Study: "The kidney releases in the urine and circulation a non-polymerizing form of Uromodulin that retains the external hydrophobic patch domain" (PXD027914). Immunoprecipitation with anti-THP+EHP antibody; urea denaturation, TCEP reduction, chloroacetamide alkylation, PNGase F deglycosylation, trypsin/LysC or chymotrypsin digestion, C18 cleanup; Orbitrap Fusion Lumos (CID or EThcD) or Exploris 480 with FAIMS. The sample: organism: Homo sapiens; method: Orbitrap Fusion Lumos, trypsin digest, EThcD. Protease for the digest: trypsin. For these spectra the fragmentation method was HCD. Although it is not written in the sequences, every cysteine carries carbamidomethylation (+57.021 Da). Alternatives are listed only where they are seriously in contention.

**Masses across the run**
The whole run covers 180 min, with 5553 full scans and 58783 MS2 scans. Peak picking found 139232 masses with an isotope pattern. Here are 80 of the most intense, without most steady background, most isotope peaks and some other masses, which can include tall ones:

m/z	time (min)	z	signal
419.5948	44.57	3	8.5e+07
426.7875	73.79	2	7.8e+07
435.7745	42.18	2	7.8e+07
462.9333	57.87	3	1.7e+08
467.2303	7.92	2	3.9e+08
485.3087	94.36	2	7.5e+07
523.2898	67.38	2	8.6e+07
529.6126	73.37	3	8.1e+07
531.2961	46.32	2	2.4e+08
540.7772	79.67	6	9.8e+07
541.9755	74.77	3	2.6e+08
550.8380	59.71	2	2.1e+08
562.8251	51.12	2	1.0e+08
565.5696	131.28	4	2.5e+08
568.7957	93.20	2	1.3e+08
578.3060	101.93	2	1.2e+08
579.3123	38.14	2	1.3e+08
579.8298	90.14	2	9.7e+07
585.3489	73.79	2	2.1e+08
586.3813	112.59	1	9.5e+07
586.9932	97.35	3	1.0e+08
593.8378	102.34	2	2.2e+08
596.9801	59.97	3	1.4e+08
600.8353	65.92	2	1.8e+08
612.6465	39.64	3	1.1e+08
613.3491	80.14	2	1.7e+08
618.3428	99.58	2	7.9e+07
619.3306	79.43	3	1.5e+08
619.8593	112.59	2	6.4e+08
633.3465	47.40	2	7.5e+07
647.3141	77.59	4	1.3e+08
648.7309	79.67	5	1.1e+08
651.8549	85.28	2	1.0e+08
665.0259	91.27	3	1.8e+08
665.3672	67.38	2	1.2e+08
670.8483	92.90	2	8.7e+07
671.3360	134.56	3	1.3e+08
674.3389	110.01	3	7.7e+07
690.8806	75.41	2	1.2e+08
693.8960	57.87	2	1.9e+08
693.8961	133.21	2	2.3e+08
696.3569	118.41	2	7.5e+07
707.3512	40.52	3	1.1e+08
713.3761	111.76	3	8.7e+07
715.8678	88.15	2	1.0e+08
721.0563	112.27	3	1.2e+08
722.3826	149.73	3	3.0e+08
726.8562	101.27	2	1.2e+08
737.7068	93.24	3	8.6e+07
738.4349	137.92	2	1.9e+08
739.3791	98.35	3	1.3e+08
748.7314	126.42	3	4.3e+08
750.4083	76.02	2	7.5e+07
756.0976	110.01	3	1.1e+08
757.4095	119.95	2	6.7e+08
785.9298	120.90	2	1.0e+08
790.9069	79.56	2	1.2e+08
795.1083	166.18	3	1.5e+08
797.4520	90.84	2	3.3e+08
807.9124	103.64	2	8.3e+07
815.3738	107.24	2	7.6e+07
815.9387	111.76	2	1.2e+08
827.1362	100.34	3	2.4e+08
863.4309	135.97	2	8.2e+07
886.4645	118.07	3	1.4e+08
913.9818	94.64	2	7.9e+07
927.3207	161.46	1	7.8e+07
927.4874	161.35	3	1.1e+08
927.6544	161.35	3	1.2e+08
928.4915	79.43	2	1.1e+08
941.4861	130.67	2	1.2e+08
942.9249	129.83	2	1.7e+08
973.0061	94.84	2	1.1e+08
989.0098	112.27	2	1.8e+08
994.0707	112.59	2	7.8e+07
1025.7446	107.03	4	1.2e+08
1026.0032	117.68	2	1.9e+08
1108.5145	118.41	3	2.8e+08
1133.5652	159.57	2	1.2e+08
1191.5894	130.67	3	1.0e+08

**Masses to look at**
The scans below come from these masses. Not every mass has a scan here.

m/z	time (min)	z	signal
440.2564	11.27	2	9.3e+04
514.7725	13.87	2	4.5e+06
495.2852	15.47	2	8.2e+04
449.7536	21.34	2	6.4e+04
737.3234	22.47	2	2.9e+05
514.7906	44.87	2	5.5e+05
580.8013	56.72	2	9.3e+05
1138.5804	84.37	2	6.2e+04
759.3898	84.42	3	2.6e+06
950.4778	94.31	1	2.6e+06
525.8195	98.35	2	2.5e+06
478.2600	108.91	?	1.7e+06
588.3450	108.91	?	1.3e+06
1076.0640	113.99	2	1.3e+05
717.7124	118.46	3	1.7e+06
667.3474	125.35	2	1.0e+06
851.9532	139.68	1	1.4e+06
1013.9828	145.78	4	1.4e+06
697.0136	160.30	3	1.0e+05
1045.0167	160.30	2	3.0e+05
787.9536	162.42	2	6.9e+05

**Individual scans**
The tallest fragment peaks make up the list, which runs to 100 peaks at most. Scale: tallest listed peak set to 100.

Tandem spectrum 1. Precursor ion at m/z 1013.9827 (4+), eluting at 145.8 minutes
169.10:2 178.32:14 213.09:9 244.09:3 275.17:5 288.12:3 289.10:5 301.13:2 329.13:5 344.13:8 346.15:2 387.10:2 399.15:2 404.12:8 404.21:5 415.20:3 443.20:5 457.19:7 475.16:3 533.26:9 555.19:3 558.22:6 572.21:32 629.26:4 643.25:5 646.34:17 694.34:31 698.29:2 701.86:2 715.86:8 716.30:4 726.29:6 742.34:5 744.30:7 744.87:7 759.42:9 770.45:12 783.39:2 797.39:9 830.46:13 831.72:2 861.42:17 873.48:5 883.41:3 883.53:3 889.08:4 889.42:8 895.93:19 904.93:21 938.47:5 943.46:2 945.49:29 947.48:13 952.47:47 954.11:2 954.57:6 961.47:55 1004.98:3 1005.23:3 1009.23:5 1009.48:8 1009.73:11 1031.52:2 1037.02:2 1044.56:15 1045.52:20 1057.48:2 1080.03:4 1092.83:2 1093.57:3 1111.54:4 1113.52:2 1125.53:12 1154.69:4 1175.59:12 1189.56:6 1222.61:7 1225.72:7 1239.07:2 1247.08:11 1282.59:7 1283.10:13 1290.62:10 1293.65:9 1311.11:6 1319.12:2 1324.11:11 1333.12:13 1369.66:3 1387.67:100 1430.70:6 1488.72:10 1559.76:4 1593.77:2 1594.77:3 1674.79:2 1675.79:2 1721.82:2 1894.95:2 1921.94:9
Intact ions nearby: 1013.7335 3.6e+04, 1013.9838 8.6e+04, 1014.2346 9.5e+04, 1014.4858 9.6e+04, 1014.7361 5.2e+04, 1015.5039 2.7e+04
Matched peaks:
internal PA: 169.10
internal PD: 213.09
internal QD: 244.09
y3: 275.17
internal DAT: 288.12
internal CQ: 289.10
internal PAC: 329.13
internal PDM: 344.13
internal CQD: 404.12
y4: 404.21
internal PDMV: 443.20
internal PACQ: 457.19
internal ACQD: 475.16
y5: 533.26
internal PDMVD: 558.22
internal PACQD: 572.21
internal PDMVDA: 629.26
internal PACQDA: 643.25
y6: 646.34
y13(2+): 694.34
b12(2+): 715.86
y14(2+): 744.87
y7: 759.42
b13(2+): 797.39
y8: 830.46
b21(3+): 831.72
b14(2+): 861.42
b7: 873.48
b23(3+): 889.08
b23(3+) 13C: 889.42
b15-H2O(2+): 895.93
b15(2+): 904.93
y9: 945.49
b16-H2O(2+): 952.47
b16(2+): 961.47
p-H2O(4+): 1009.23
p-NH3(4+): 1009.48
p-NH3(4+) 13C: 1009.73
y10: 1044.56
b18(2+): 1045.52
b9: 1093.57
y21-H2O(2+): 1113.52
b19(2+): 1125.53
y11: 1175.59
b20(2+): 1189.56
b10: 1222.61
b21(2+): 1247.08
b22(2+): 1282.59
b22(2+) 13C: 1283.10
y12: 1290.62
b11: 1293.65
b23-H2O(2+): 1324.11
b23(2+): 1333.12
y13-H2O: 1369.66
y13: 1387.67
b12: 1430.70
y14: 1488.72
y15: 1559.76
b13: 1593.77
b13 13C: 1594.77
y16: 1674.79
y16 13C: 1675.79
b14: 1721.82
b16: 1921.94
Potential peptides:
1. FVRDELLGYEAHYQSLPACQDATPDMVDAILEEGAK at M+1 [good]

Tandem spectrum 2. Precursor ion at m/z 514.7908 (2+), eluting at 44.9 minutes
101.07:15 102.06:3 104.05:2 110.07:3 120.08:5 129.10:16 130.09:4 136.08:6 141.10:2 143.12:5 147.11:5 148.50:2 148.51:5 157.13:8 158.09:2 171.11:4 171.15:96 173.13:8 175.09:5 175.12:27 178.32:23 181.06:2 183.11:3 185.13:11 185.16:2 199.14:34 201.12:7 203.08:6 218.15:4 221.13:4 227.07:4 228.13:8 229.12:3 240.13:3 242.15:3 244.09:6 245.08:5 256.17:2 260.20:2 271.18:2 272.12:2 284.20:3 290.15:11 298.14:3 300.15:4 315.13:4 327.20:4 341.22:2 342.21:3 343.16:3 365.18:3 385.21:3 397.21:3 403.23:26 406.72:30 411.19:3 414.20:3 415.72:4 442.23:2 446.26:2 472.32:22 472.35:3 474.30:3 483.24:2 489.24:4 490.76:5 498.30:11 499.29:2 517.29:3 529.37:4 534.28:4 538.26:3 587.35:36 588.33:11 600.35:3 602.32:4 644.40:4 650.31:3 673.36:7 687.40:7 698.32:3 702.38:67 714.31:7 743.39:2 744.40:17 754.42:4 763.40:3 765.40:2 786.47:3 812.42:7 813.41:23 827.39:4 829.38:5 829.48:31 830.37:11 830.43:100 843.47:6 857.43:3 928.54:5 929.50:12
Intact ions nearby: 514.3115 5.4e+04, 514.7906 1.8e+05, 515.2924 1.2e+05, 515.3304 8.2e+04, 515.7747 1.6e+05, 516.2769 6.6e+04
Matched peaks:
Q immonium: 101.07
internal AL-CO: 157.13
y1-NH3: 158.09
a2: 171.15
y1: 175.12
internal AL: 185.13
b2: 199.14
internal LD-CO: 201.12
internal VQ: 228.13
internal LD: 229.12
internal QD: 244.09
y2: 290.15
internal DAL: 300.15
internal QDA: 315.13
b3: 327.20
internal VQD: 343.16
y3: 403.23
y7-H2O(2+): 406.72
internal VQDA: 414.20
y7(2+): 415.72
b4: 442.23
y4-H2O: 498.30
y4-NH3: 499.29
y5: 587.35
y6: 702.38
y7-H2O: 812.42
y7-NH3: 813.41
y7: 830.43
y8: 929.50
Potential peptides:
1. VVQDALLDR [firm]
Likely also present: EDVVAAVEAK (2+, m/z 515.77): y1 147.11, y2 218.15, b2 245.08, y4 446.26, y5 517.29, y6 588.33, y7 687.40, y8 786.47

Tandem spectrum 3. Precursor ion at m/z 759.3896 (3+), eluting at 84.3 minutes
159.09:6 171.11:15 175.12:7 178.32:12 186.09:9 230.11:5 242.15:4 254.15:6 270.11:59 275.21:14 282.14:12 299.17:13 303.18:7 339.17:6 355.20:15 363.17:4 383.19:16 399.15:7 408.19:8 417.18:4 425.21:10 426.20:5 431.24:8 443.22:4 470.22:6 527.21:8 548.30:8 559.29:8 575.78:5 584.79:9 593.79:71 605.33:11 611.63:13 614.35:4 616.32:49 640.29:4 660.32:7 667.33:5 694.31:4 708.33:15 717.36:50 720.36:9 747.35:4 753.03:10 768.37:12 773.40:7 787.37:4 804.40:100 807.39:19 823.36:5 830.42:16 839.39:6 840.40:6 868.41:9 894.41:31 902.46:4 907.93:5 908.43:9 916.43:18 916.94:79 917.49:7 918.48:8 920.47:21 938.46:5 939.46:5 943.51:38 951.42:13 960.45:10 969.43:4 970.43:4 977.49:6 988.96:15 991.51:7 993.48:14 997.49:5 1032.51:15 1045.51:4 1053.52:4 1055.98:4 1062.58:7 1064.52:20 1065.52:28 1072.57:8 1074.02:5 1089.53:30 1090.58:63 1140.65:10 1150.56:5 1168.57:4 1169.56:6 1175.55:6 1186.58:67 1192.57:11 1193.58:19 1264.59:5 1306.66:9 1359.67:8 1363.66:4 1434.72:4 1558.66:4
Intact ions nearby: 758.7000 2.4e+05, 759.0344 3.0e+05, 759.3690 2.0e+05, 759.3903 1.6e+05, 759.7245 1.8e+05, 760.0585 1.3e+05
Matched peaks:
b2: 171.11
y1: 175.12
internal PGD: 270.11
y2: 303.18
internal PGDL: 383.19
internal FPGD: 417.18
y3: 431.24
internal PGDLS: 470.22
y4: 559.29
y11-H2O(2+): 584.79
y11(2+): 593.79
b6: 614.35
y5: 616.32
y12(2+): 667.33
y6: 717.36
y7-NH3: 787.37
y7: 804.40
b8: 830.42
b9: 943.51
y9: 1032.51
y19(2+): 1053.52
a10: 1062.58
b10-H2O: 1072.57
y10: 1089.53
b10: 1090.58
y11-H2O: 1168.57
y11-NH3: 1169.56
y11: 1186.58
b13: 1359.67
Potential peptides:
1. VALSDKTDLFPGDLSTGQQQR [firm]
Likely also present: QGLGSPGDEQLQAVWCSADKK (3+, m/z 758.70): b2 186.09, y2 275.21, b3 299.17, b5 443.22, y5 548.30, y6 708.33, y7 894.41, b10 969.43, y8 993.48, y9 1064.52, y10 1192.57

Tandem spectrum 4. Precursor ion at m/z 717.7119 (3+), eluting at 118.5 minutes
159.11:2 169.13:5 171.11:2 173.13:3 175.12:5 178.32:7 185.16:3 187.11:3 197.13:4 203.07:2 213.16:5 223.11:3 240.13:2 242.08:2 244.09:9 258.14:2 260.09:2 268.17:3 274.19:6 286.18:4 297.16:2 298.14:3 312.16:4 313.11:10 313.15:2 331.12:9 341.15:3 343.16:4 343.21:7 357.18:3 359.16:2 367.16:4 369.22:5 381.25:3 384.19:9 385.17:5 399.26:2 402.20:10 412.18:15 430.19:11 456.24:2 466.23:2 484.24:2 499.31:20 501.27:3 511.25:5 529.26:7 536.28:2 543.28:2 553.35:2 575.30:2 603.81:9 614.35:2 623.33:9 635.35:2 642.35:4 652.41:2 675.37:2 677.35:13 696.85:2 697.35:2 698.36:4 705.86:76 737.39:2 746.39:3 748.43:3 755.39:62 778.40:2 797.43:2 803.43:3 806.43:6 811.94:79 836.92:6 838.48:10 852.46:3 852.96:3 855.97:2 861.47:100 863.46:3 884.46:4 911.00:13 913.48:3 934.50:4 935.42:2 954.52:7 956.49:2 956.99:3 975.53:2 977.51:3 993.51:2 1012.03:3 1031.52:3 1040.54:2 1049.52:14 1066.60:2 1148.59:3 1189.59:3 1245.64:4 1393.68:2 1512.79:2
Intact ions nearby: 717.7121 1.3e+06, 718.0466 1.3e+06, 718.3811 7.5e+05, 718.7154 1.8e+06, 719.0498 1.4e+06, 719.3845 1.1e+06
Matched peaks:
internal SV-CO: 159.11
y1: 175.12
internal VL-CO: 185.16
internal SV: 187.11
internal DS: 203.07
internal VL: 213.16
internal GDS-H2O: 242.08
b3: 244.09
internal GDS: 260.09
internal SVV-H2O: 268.17
internal SVV: 286.18
b4-H2O: 313.11
b4: 331.12
y3: 343.21
internal GDSV: 359.16
internal SVVL: 399.26
a5: 402.20
b5-H2O: 412.18
b5: 430.19
y4: 499.31
a6: 501.27
b6-H2O: 511.25
b6: 529.26
y10(2+): 575.30
y11(2+): 603.81
a7: 614.35
b7: 642.35
y12(2+): 677.35
y13-H2O(2+): 696.85
y13-H2O(2+) 13C: 697.35
y6-NH3: 698.36
y13(2+): 705.86
y14-H2O(2+): 746.39
y14(2+): 755.39
y7-NH3: 797.43
y15(2+): 811.94
y16-H2O(2+): 852.46
y16-NH3(2+): 852.96
y16(2+): 861.47
y8-NH3: 884.46
y17(2+): 911.00
y18(2+): 954.52
y19(2+): 1012.03
y9-NH3: 1031.52
y20(2+): 1040.54
y11-NH3: 1189.59
y13-NH3: 1393.68
Potential peptides:
1. AGDSVVLVGFGTFSVTDRPAR [firm]

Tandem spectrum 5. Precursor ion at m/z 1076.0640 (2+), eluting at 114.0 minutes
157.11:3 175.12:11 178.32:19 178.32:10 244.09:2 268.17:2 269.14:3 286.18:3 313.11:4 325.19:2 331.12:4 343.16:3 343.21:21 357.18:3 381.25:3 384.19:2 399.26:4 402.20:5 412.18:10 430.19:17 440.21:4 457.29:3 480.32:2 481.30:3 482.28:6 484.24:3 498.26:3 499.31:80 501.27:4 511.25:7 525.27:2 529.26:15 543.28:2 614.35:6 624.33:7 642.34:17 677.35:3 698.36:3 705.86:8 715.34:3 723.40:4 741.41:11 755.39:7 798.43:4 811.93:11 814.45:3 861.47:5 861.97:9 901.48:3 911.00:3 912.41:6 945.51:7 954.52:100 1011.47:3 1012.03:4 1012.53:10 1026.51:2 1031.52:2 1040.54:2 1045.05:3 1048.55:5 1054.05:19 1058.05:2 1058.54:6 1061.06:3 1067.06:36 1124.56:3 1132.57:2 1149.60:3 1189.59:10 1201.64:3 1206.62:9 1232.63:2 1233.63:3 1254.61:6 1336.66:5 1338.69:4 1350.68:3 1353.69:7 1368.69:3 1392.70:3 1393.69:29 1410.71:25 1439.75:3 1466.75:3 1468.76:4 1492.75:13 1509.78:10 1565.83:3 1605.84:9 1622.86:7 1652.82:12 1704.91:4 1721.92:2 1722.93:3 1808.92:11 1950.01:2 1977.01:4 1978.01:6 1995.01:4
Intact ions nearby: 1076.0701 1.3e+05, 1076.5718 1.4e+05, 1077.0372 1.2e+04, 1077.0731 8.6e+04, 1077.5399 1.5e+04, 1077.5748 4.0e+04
The same neutral mass as scan 4, at another charge, but 5 min earlier. The peaks in common include that scan's y13(2+), y14(2+), y15(2+), y16(2+), y17(2+), y18(2+), y19(2+) and y20(2+).
Matched peaks:
y1-H2O: 157.11
y1: 175.12
b3: 244.09
internal SVV-H2O: 268.17
internal SVV: 286.18
b4-H2O: 313.11
b4: 331.12
y3: 343.21
internal SVVL: 399.26
a5: 402.20
b5-H2O: 412.18
b5: 430.19
y4-H2O: 481.30
y4-NH3: 482.28
y4: 499.31
a6: 501.27
b6-H2O: 511.25
b6: 529.26
a7: 614.35
b7-H2O: 624.33
b7: 642.34
y12(2+): 677.35
y6-NH3: 698.36
y13(2+): 705.86
b8-H2O: 723.40
b8: 741.41
y14(2+): 755.39
b9: 798.43
y15(2+): 811.93
y7: 814.45
y16(2+): 861.47
y16(2+) 13C: 861.97
y8: 901.48
y17(2+): 911.00
b10: 945.51
y18(2+): 954.52
y19(2+): 1012.03
y19(2+) 13C: 1012.53
y9-NH3: 1031.52
y20(2+): 1040.54
y9: 1048.55
p-H2O(2+): 1067.06
y10-NH3: 1132.57
y10: 1149.60
y11-NH3: 1189.59
y11: 1206.62
b13-H2O: 1232.63
b13-H2O 13C: 1233.63
y12-NH3: 1336.66
y12: 1353.69
y13-H2O: 1392.70
y13-NH3: 1393.69
y13: 1410.71
y14-NH3: 1492.75
y14: 1509.78
y15-NH3: 1605.84
y15: 1622.86
b17: 1652.82
y16-NH3: 1704.91
y16: 1721.92
y16 13C: 1722.93
b18: 1808.92
b20: 1977.01
b20 13C: 1978.01
Potential peptides:
1. AGDSVVLVGFGTFSVTDRPAR [firm]

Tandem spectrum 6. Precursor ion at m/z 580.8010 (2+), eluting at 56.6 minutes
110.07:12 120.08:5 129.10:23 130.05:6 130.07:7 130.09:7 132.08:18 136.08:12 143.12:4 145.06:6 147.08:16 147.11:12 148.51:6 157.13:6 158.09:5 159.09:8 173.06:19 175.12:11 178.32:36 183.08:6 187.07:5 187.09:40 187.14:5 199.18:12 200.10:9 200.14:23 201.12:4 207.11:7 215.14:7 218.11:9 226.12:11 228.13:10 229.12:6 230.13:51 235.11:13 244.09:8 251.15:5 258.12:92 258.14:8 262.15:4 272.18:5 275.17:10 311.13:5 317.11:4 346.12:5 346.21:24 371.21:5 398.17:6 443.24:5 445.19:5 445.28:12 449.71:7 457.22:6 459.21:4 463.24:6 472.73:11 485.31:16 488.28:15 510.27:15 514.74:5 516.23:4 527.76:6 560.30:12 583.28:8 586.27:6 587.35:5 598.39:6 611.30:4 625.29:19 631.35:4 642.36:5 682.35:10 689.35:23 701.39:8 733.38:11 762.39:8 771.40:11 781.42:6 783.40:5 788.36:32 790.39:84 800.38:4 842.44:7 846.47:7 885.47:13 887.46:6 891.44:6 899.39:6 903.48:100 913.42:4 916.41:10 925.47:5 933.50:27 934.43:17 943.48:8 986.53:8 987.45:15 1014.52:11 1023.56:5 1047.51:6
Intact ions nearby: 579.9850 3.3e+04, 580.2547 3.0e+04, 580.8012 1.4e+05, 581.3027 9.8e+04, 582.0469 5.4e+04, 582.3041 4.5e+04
Matched peaks:
y1-H2O: 129.10
y1-NH3: 130.09
y1: 147.11
W immonium: 159.09
a2: 230.13
b2: 258.12
y2-NH3: 258.14
y2: 275.17
internal TED: 346.12
y3: 346.21
b3: 371.21
y8-H2O(2+): 443.24
internal TEDV: 445.19
y4: 445.28
internal LTED: 459.21
y5: 560.30
b5-H2O: 583.28
y6: 689.35
y7: 790.39
y8-H2O: 885.47
y8: 903.48
Potential peptides:
1. AWLTEDVAQK [firm]

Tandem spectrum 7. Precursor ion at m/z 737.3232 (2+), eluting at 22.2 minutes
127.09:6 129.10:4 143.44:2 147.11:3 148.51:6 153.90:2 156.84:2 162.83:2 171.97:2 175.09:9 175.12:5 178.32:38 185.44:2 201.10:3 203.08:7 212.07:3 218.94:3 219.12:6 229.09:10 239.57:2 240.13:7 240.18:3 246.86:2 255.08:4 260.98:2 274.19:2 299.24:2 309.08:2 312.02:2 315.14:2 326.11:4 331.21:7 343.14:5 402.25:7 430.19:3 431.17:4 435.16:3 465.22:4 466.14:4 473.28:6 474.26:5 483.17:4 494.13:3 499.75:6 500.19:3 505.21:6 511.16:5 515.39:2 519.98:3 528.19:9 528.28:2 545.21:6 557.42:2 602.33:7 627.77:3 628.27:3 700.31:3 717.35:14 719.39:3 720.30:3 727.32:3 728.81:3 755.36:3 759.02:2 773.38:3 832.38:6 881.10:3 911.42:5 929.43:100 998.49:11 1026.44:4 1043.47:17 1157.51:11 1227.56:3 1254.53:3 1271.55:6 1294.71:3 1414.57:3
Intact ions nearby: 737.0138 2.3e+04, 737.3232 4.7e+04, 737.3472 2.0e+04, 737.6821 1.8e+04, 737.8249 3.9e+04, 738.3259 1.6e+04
Matched peaks:
a2: 175.09
y1: 175.12
internal NN-CO: 201.10
b2: 203.08
internal NN: 229.09
y2: 274.19
y3: 331.21
internal NNN: 343.14
y4: 402.25
b4: 431.17
y9(2+): 465.22
y5: 473.28
b5-NH3: 528.19
b5: 545.21
y6: 602.33
y12-NH3(2+): 627.77
y12-NH3(2+) 13C: 628.27
y7: 717.35
p-NH3(2+): 728.81
y8: 832.38
y9-H2O: 911.42
y9: 929.43
y10-NH3: 1026.44
y10: 1043.47
y11: 1157.51
y12-NH3: 1254.53
y12: 1271.55
Potential peptides:
1. AMNNNPDDEAAGVR [firm]

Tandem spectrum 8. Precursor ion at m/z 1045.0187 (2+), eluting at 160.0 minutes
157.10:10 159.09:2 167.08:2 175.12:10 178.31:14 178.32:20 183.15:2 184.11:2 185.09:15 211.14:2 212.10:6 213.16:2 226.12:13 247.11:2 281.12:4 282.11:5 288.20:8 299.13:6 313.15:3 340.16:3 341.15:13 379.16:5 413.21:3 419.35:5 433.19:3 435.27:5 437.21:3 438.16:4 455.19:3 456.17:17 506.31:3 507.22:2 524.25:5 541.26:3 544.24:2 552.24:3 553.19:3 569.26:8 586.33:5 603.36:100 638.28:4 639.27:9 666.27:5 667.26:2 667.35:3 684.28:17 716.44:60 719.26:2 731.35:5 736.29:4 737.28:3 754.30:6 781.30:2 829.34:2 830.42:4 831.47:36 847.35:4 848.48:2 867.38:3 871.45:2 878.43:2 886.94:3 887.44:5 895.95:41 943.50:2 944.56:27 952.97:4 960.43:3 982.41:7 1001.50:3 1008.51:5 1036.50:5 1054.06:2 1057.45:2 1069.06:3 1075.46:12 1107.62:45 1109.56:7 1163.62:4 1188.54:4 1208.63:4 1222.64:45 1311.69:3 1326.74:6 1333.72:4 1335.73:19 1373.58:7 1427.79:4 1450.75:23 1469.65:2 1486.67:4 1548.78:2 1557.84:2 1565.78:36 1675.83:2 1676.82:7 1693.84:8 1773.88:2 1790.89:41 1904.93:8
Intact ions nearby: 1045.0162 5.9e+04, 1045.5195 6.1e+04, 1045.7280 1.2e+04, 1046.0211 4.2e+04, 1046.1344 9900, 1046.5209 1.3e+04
Matched peaks:
a2: 157.10
b2-H2O: 167.08
y1: 175.12
internal IP-CO: 183.15
internal PN-CO: 184.11
b2: 185.09
internal IP: 211.14
internal PN: 212.10
internal PQ: 226.12
b3-H2O: 281.12
b3-NH3: 282.11
y2: 288.20
b3: 299.13
internal NPQ: 340.16
internal PQD: 341.15
b4-NH3: 379.16
y3: 435.27
internal PNPQ: 437.21
internal NPQD: 455.19
internal PQDD: 456.17
y4: 506.31
b5-NH3: 507.22
b5: 524.25
internal PNPQD: 552.24
internal PQDDL: 569.26
y5-NH3: 586.33
y5: 603.36
b6: 639.27
internal PNPQDD: 667.26
internal PQDDLD: 684.28
y6: 716.44
b7-H2O: 736.29
b7-NH3: 737.28
b7: 754.30
y7: 831.47
b8: 867.38
y15-H2O(2+): 886.94
y15-NH3(2+): 887.44
y15(2+): 895.95
y8: 944.56
y16(2+): 952.97
b9: 982.41
y17(2+): 1001.50
p-NH3(2+): 1036.50
y9: 1107.62
y10: 1222.64
y11: 1335.73
b12: 1373.58
y12: 1450.75
b13-NH3: 1469.65
b13: 1486.67
y13: 1565.78
y14-H2O: 1675.83
y14-NH3: 1676.82
y14: 1693.84
y15-NH3: 1773.88
y15: 1790.89
y16: 1904.93
Potential peptides:
1. SPNPQDDLDYLDIPAFLR [firm]

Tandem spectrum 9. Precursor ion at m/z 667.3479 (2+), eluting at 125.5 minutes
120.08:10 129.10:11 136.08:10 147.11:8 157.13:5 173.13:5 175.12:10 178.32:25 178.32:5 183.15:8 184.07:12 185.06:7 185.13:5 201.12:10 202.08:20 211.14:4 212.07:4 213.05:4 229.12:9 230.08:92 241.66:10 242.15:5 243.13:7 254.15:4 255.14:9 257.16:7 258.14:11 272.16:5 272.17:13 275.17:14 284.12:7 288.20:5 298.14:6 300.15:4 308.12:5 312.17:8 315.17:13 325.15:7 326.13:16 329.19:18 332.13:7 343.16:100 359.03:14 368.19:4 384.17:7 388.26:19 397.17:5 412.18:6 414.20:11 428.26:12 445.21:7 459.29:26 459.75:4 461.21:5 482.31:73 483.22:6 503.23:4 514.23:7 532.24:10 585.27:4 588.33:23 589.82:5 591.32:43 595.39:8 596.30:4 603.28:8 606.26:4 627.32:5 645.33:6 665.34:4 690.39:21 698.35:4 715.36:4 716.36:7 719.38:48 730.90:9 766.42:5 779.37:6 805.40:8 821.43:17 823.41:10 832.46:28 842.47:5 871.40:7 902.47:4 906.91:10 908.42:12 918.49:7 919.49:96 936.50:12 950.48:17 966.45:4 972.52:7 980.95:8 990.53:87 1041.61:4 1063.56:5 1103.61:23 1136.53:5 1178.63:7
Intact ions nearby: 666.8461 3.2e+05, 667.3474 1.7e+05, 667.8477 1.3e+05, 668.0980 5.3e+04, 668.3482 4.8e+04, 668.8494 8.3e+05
Matched peaks:
y1-H2O: 129.10
y1: 147.11
internal LA-CO: 157.13
internal SL-CO: 173.13
internal LA: 185.13
internal SL: 201.12
a2: 202.08
b2-H2O: 212.07
b2-NH3: 213.05
internal DL: 229.12
b2: 230.08
internal LQ: 242.15
internal LAS-H2O: 254.15
y2-H2O: 257.16
y2-NH3: 258.14
internal LAS: 272.16
y2: 275.17
internal DLA: 300.15
a3: 315.17
b3-H2O: 325.15
b3-NH3: 326.13
internal MEA: 332.13
b3: 343.16
y3: 388.26
b4-NH3: 397.17
b4: 414.20
internal LMEA: 445.21
y4: 459.29
internal SLME: 461.21
b5-H2O: 483.22
y5: 588.33
b6-H2O: 596.30
y6: 719.38
y7: 832.46
y8: 919.49
y9-H2O: 972.52
y9: 990.53
y10: 1103.61
Potential peptides:
1. NDLASLMEALQK at M+1 [firm]

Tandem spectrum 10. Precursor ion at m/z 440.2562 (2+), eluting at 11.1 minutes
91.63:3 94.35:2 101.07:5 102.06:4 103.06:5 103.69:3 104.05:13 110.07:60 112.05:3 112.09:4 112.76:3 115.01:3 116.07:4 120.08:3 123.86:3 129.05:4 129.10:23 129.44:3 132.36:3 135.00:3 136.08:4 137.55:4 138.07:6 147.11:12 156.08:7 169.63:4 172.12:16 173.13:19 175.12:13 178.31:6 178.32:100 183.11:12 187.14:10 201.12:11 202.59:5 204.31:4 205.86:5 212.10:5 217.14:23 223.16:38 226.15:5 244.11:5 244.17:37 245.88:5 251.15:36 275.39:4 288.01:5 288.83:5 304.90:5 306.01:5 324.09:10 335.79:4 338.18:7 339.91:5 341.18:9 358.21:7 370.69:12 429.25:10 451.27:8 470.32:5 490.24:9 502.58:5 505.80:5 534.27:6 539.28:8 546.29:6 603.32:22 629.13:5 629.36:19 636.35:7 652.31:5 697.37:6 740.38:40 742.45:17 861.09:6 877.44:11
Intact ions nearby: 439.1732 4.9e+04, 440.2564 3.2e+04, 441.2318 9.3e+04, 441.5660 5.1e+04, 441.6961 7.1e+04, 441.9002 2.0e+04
Matched peaks:
H immonium: 110.07
y1-H2O: 129.10
y1: 147.11
a2: 223.16
y2-H2O: 226.15
y2: 244.17
b2: 251.15
b3: 338.18
y3-NH3: 341.18
y3: 358.21
y4: 429.25
b4: 451.27
y6: 629.36
b6: 636.35
y7: 742.45
Potential peptides:
1. HLSIANPK [firm]

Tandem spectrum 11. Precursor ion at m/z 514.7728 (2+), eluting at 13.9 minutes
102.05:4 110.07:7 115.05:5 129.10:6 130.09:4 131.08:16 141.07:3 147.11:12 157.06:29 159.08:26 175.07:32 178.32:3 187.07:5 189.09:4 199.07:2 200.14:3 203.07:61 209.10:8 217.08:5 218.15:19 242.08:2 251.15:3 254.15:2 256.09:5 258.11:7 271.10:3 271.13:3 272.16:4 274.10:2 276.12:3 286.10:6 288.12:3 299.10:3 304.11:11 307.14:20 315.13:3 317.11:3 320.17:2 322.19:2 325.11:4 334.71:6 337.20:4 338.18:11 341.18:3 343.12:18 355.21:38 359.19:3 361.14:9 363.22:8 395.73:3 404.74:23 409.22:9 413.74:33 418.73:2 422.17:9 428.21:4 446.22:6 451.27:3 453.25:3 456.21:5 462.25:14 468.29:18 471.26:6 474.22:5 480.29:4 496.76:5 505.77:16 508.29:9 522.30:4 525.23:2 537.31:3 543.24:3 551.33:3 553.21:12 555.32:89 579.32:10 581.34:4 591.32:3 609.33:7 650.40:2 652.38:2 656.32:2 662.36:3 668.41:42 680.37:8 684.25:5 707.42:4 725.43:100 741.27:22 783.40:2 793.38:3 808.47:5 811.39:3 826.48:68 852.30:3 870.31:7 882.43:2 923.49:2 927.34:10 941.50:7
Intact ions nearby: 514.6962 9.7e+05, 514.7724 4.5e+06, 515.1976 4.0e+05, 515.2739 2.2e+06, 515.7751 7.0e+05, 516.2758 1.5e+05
Matched peaks:
H immonium: 110.07
y1-H2O: 129.10
y1-NH3: 130.09
y1: 147.11
a2: 175.07
internal DT-CO: 189.09
internal DT-H2O: 199.07
y2-H2O: 200.14
b2: 203.07
internal HA: 209.10
internal DT: 217.08
y2: 218.15
internal LH: 251.15
internal TGL-H2O: 254.15
internal DTG-H2O: 256.09
internal TGL: 272.16
internal DTG: 274.10
a3: 276.12
b3-H2O: 286.10
b3: 304.11
internal LHA: 322.19
y6(2+): 334.71
y3-H2O: 337.20
y3-NH3: 338.18
b4-H2O: 343.12
y3: 355.21
internal TGLS: 359.19
b4: 361.14
y7(2+): 363.22
y8-H2O(2+): 404.74
internal SLHA: 409.22
y8(2+): 413.74
a5: 446.22
y4-NH3: 451.27
b5-H2O: 456.21
y9-H2O(2+): 462.25
y4: 468.29
y9(2+): 471.26
b5: 474.22
p-H2O(2+): 505.77
y5-H2O: 537.31
b6-H2O: 543.24
y5: 555.32
y6-H2O: 650.40
b7-H2O: 656.32
y6: 668.41
y7-H2O: 707.42
y7: 725.43
a8: 783.40
b8-H2O: 793.38
y8-H2O: 808.47
b8: 811.39
y8: 826.48
b9: 882.43
y9-H2O: 923.49
y9: 941.50
Potential peptides:
1. SDTGLSLHAK [firm]
Likely also present: TGEGMMDCK (2+, m/z 514.70): b2 159.08, b3 288.12, y2 307.14, y3 422.17, y4 553.21, y5 684.25, y6 741.27, y7 870.31, y8 927.34

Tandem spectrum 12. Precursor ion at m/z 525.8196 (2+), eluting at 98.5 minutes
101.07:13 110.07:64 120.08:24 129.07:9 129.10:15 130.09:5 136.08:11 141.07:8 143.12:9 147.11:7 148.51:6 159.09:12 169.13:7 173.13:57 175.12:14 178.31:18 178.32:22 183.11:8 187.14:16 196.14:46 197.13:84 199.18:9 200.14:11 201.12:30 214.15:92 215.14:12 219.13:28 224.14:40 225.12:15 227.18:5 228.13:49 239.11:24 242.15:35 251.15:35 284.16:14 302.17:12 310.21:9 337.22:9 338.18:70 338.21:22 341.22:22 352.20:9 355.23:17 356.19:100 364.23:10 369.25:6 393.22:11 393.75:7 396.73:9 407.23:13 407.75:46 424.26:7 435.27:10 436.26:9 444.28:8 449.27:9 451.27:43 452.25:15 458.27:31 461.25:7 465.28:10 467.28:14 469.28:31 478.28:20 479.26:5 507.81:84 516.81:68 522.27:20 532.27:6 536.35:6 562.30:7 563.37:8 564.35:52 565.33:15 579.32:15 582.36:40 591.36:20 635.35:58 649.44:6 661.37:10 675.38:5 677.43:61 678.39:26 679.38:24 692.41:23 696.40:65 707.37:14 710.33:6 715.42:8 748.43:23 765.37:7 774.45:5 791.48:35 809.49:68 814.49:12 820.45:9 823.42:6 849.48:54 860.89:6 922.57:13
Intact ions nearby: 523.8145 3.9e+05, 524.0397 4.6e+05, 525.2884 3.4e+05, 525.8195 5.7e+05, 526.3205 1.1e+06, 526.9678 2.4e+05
Matched peaks:
a1: 101.07
H immonium: 110.07
internal LL-CO: 199.18
internal LN-CO: 200.14
y2-H2O: 201.12
a2: 214.15
y2: 219.13
b2-H2O: 224.14
b2-NH3: 225.12
internal LL: 227.18
internal LN: 228.13
internal HT: 239.11
b2: 242.15
internal LH: 251.15
b3-H2O: 337.22
y3-H2O: 338.18
b3-NH3: 338.21
internal LLN: 341.22
internal LHT: 352.20
b3: 355.23
y3: 356.19
internal LLH: 364.23
y7-NH3(2+): 396.73
b7-H2O(2+): 407.75
b4-H2O: 451.27
b4-NH3: 452.25
b8-H2O(2+): 458.27
internal LLHT: 465.28
b8(2+): 467.28
b4: 469.28
internal NLLH: 478.28
p-H2O(2+): 516.81
b5-H2O: 564.35
b5-NH3: 565.33
b5: 582.36
b6-H2O: 677.43
y6-H2O: 678.39
y6-NH3: 679.38
y6: 696.40
y7-H2O: 791.48
y7: 809.49
b7-H2O: 814.49
y8: 922.57
Potential peptides:
1. QLLNLLHTV [firm]

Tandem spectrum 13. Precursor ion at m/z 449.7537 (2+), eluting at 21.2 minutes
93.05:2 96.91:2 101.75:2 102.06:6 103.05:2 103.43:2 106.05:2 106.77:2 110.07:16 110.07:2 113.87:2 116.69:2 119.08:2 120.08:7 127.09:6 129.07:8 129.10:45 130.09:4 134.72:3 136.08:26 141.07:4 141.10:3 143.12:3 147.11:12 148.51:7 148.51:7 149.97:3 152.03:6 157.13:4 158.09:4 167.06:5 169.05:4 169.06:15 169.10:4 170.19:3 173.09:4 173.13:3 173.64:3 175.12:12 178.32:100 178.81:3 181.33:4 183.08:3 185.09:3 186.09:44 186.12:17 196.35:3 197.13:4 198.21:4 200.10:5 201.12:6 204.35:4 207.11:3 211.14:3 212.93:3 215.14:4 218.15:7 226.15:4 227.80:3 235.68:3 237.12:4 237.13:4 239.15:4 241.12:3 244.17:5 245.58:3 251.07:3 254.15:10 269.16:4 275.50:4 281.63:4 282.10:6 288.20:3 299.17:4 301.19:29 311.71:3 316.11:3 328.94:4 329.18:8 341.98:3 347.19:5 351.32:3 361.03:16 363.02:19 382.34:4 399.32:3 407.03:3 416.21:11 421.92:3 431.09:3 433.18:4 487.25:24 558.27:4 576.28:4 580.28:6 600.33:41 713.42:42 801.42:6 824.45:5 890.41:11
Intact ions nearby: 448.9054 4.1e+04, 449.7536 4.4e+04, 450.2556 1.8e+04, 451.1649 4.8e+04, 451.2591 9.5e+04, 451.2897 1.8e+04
Matched peaks:
y1-H2O: 129.10
y1-NH3: 130.09
y1: 147.11
a2: 158.09
b2-NH3: 169.06
b2: 186.09
y2-H2O: 226.15
y2: 244.17
b3: 299.17
y3: 301.19
y4: 416.21
y5: 487.25
y6: 600.33
y7: 713.42
y8-NH3: 824.45
Potential peptides:
1. GQILADGPK [firm]

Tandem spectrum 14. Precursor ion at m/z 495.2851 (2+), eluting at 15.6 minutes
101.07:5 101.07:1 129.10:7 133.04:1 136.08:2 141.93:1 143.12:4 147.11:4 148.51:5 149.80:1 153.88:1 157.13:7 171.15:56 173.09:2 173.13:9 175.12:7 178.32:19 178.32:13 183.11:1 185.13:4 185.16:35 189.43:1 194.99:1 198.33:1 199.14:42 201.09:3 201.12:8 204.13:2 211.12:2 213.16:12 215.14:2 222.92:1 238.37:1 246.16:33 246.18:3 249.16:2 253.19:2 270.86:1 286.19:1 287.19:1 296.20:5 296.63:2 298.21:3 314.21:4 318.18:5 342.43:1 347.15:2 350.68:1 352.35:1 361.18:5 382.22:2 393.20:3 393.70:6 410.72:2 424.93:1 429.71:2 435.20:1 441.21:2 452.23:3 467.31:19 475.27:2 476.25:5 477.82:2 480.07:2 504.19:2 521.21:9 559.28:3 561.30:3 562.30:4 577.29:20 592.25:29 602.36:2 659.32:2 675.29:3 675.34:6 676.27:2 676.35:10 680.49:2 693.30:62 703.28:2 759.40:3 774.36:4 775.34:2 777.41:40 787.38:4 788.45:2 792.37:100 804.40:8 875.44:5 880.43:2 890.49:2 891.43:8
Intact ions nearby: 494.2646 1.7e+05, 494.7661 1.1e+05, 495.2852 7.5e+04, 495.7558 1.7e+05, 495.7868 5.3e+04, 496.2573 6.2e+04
Matched peaks:
y1-H2O: 129.10
y1: 147.11
a2: 185.16
y2: 204.13
b2: 213.16
b3-H2O: 296.20
b3: 314.21
y3: 318.18
y5: 476.25
y6-H2O: 559.28
y6: 577.29
y8-H2O: 759.40
y8: 777.41
y9: 890.49
Potential peptides:
1. VITVTGTNGK [firm]
Likely also present: VVVTACDAR (2+, m/z 495.76): y1 175.12, b2 199.14, y2 246.16, b3 298.21, y3 361.18, y4 521.21, y5 592.25, y6 693.30, y7 792.37, y8 891.43

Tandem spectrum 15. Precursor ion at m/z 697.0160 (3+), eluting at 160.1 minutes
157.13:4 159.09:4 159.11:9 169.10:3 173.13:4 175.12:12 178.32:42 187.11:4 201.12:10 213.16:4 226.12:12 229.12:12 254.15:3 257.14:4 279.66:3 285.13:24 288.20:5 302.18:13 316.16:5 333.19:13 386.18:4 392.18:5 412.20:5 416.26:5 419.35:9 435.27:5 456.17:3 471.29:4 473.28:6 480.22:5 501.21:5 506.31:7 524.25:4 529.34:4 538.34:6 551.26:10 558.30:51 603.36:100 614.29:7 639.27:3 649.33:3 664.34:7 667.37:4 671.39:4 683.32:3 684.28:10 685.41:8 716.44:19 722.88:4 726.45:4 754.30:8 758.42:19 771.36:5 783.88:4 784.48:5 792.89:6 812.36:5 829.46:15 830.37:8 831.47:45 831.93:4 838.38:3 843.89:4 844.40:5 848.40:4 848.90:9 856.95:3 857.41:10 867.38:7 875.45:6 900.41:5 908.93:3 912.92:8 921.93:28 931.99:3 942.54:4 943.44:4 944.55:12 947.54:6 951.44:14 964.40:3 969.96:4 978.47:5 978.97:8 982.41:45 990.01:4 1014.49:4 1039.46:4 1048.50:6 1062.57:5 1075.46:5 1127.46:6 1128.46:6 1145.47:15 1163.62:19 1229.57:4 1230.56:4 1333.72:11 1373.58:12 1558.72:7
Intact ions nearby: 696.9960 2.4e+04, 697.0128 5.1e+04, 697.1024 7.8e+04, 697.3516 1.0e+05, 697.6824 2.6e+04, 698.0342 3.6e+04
The same neutral mass as scan 8, in a different charge state and at about the same time. The peaks in common include scan 8's y1, y2, y3, y4, y5, y6, y7 and y8.
Matched peaks:
y1: 175.12
y2: 288.20
y5(2+): 302.18
internal PAF: 316.16
internal LDY: 392.18
y3: 435.27
internal PQDD: 456.17
y4: 506.31
b5: 524.25
y5: 603.36
b6: 639.27
internal PQDDLD: 684.28
y6: 716.44
b7: 754.30
y7: 831.47
b8: 867.38
y8: 944.55
b9-H2O: 964.40
b9: 982.41
b10-H2O: 1127.46
b10-NH3: 1128.46
b10: 1145.47
b12: 1373.58
Potential peptides:
1. SPNPQDDLDYLDIPAFLR [firm]
Likely also present: FHTDISELEERLNEELASLPQWK (4+, m/z 696.85): b2 285.13, y2 333.19, b3 386.18, b4 501.21, y4 558.30, b5 614.29, y5 671.39, y6 758.42, y7 829.46, b7 830.37, y8 942.54

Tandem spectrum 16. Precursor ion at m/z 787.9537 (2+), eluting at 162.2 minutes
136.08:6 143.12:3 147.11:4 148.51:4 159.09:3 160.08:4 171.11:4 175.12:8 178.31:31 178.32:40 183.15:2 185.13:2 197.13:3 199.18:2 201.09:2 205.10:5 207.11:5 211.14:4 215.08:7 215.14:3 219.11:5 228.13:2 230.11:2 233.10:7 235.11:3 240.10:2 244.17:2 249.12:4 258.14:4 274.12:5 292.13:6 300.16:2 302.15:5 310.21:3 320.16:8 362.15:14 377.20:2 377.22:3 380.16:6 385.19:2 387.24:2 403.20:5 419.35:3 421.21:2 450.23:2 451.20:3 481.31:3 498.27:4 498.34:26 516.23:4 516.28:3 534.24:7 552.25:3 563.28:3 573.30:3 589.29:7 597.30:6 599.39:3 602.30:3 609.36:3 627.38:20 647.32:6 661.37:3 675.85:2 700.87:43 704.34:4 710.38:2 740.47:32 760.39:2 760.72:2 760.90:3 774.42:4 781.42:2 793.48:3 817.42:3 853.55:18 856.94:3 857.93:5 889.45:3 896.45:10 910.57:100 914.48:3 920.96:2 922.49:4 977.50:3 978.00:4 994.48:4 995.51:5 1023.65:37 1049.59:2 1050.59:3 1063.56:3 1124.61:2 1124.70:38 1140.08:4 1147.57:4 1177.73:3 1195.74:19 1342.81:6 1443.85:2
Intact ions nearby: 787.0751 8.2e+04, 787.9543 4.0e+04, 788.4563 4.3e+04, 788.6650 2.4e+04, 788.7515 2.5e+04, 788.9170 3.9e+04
Matched peaks:
internal LG-CO: 143.12
internal LG: 171.11
y1: 175.12
internal PL-CO: 183.15
internal TL-H2O: 197.13
a2: 205.10
internal PL: 211.14
b2-H2O: 215.08
internal TL: 215.14
internal FA: 219.11
b2: 233.10
internal TF: 249.12
internal TFA-H2O: 302.15
internal TFA: 320.16
b3-H2O: 362.15
b3: 380.16
internal TFAT: 421.21
b4: 451.20
y4-NH3: 481.31
y4: 498.34
b5-H2O: 534.24
b5: 552.25
y5: 627.38
b6-H2O: 647.32
b7-H2O: 704.34
y6: 740.47
b8-H2O: 817.42
y7: 853.55
y8: 910.57
y9: 1023.65
y10: 1124.70
y11-H2O: 1177.73
y11: 1195.74
y12: 1342.81
y13: 1443.85
Potential peptides:
1. MTFATLGLIEPLLR [firm]

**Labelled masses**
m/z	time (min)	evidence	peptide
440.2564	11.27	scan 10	HLSIANPK
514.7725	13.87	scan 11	SDTGLSLHAK
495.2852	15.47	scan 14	VITVTGTNGK
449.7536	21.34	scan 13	GQILADGPK
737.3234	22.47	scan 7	AMNNNPDDEAAGVR
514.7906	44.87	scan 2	VVQDALLDR
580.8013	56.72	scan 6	AWLTEDVAQK
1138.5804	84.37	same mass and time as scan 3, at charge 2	VALSDKTDLFPGDLSTGQQQR
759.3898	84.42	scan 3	VALSDKTDLFPGDLSTGQQQR
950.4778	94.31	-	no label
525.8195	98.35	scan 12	QLLNLLHTV
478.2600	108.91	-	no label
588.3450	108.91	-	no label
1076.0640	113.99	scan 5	AGDSVVLVGFGTFSVTDRPAR
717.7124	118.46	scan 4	AGDSVVLVGFGTFSVTDRPAR
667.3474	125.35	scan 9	NDLASLMEALQK at M+1
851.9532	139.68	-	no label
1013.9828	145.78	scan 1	FVRDELLGYEAHYQSLPACQDATPDMVDAILEEGAK at M+1
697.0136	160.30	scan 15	SPNPQDDLDYLDIPAFLR
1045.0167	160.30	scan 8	SPNPQDDLDYLDIPAFLR
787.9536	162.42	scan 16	MTFATLGLIEPLLR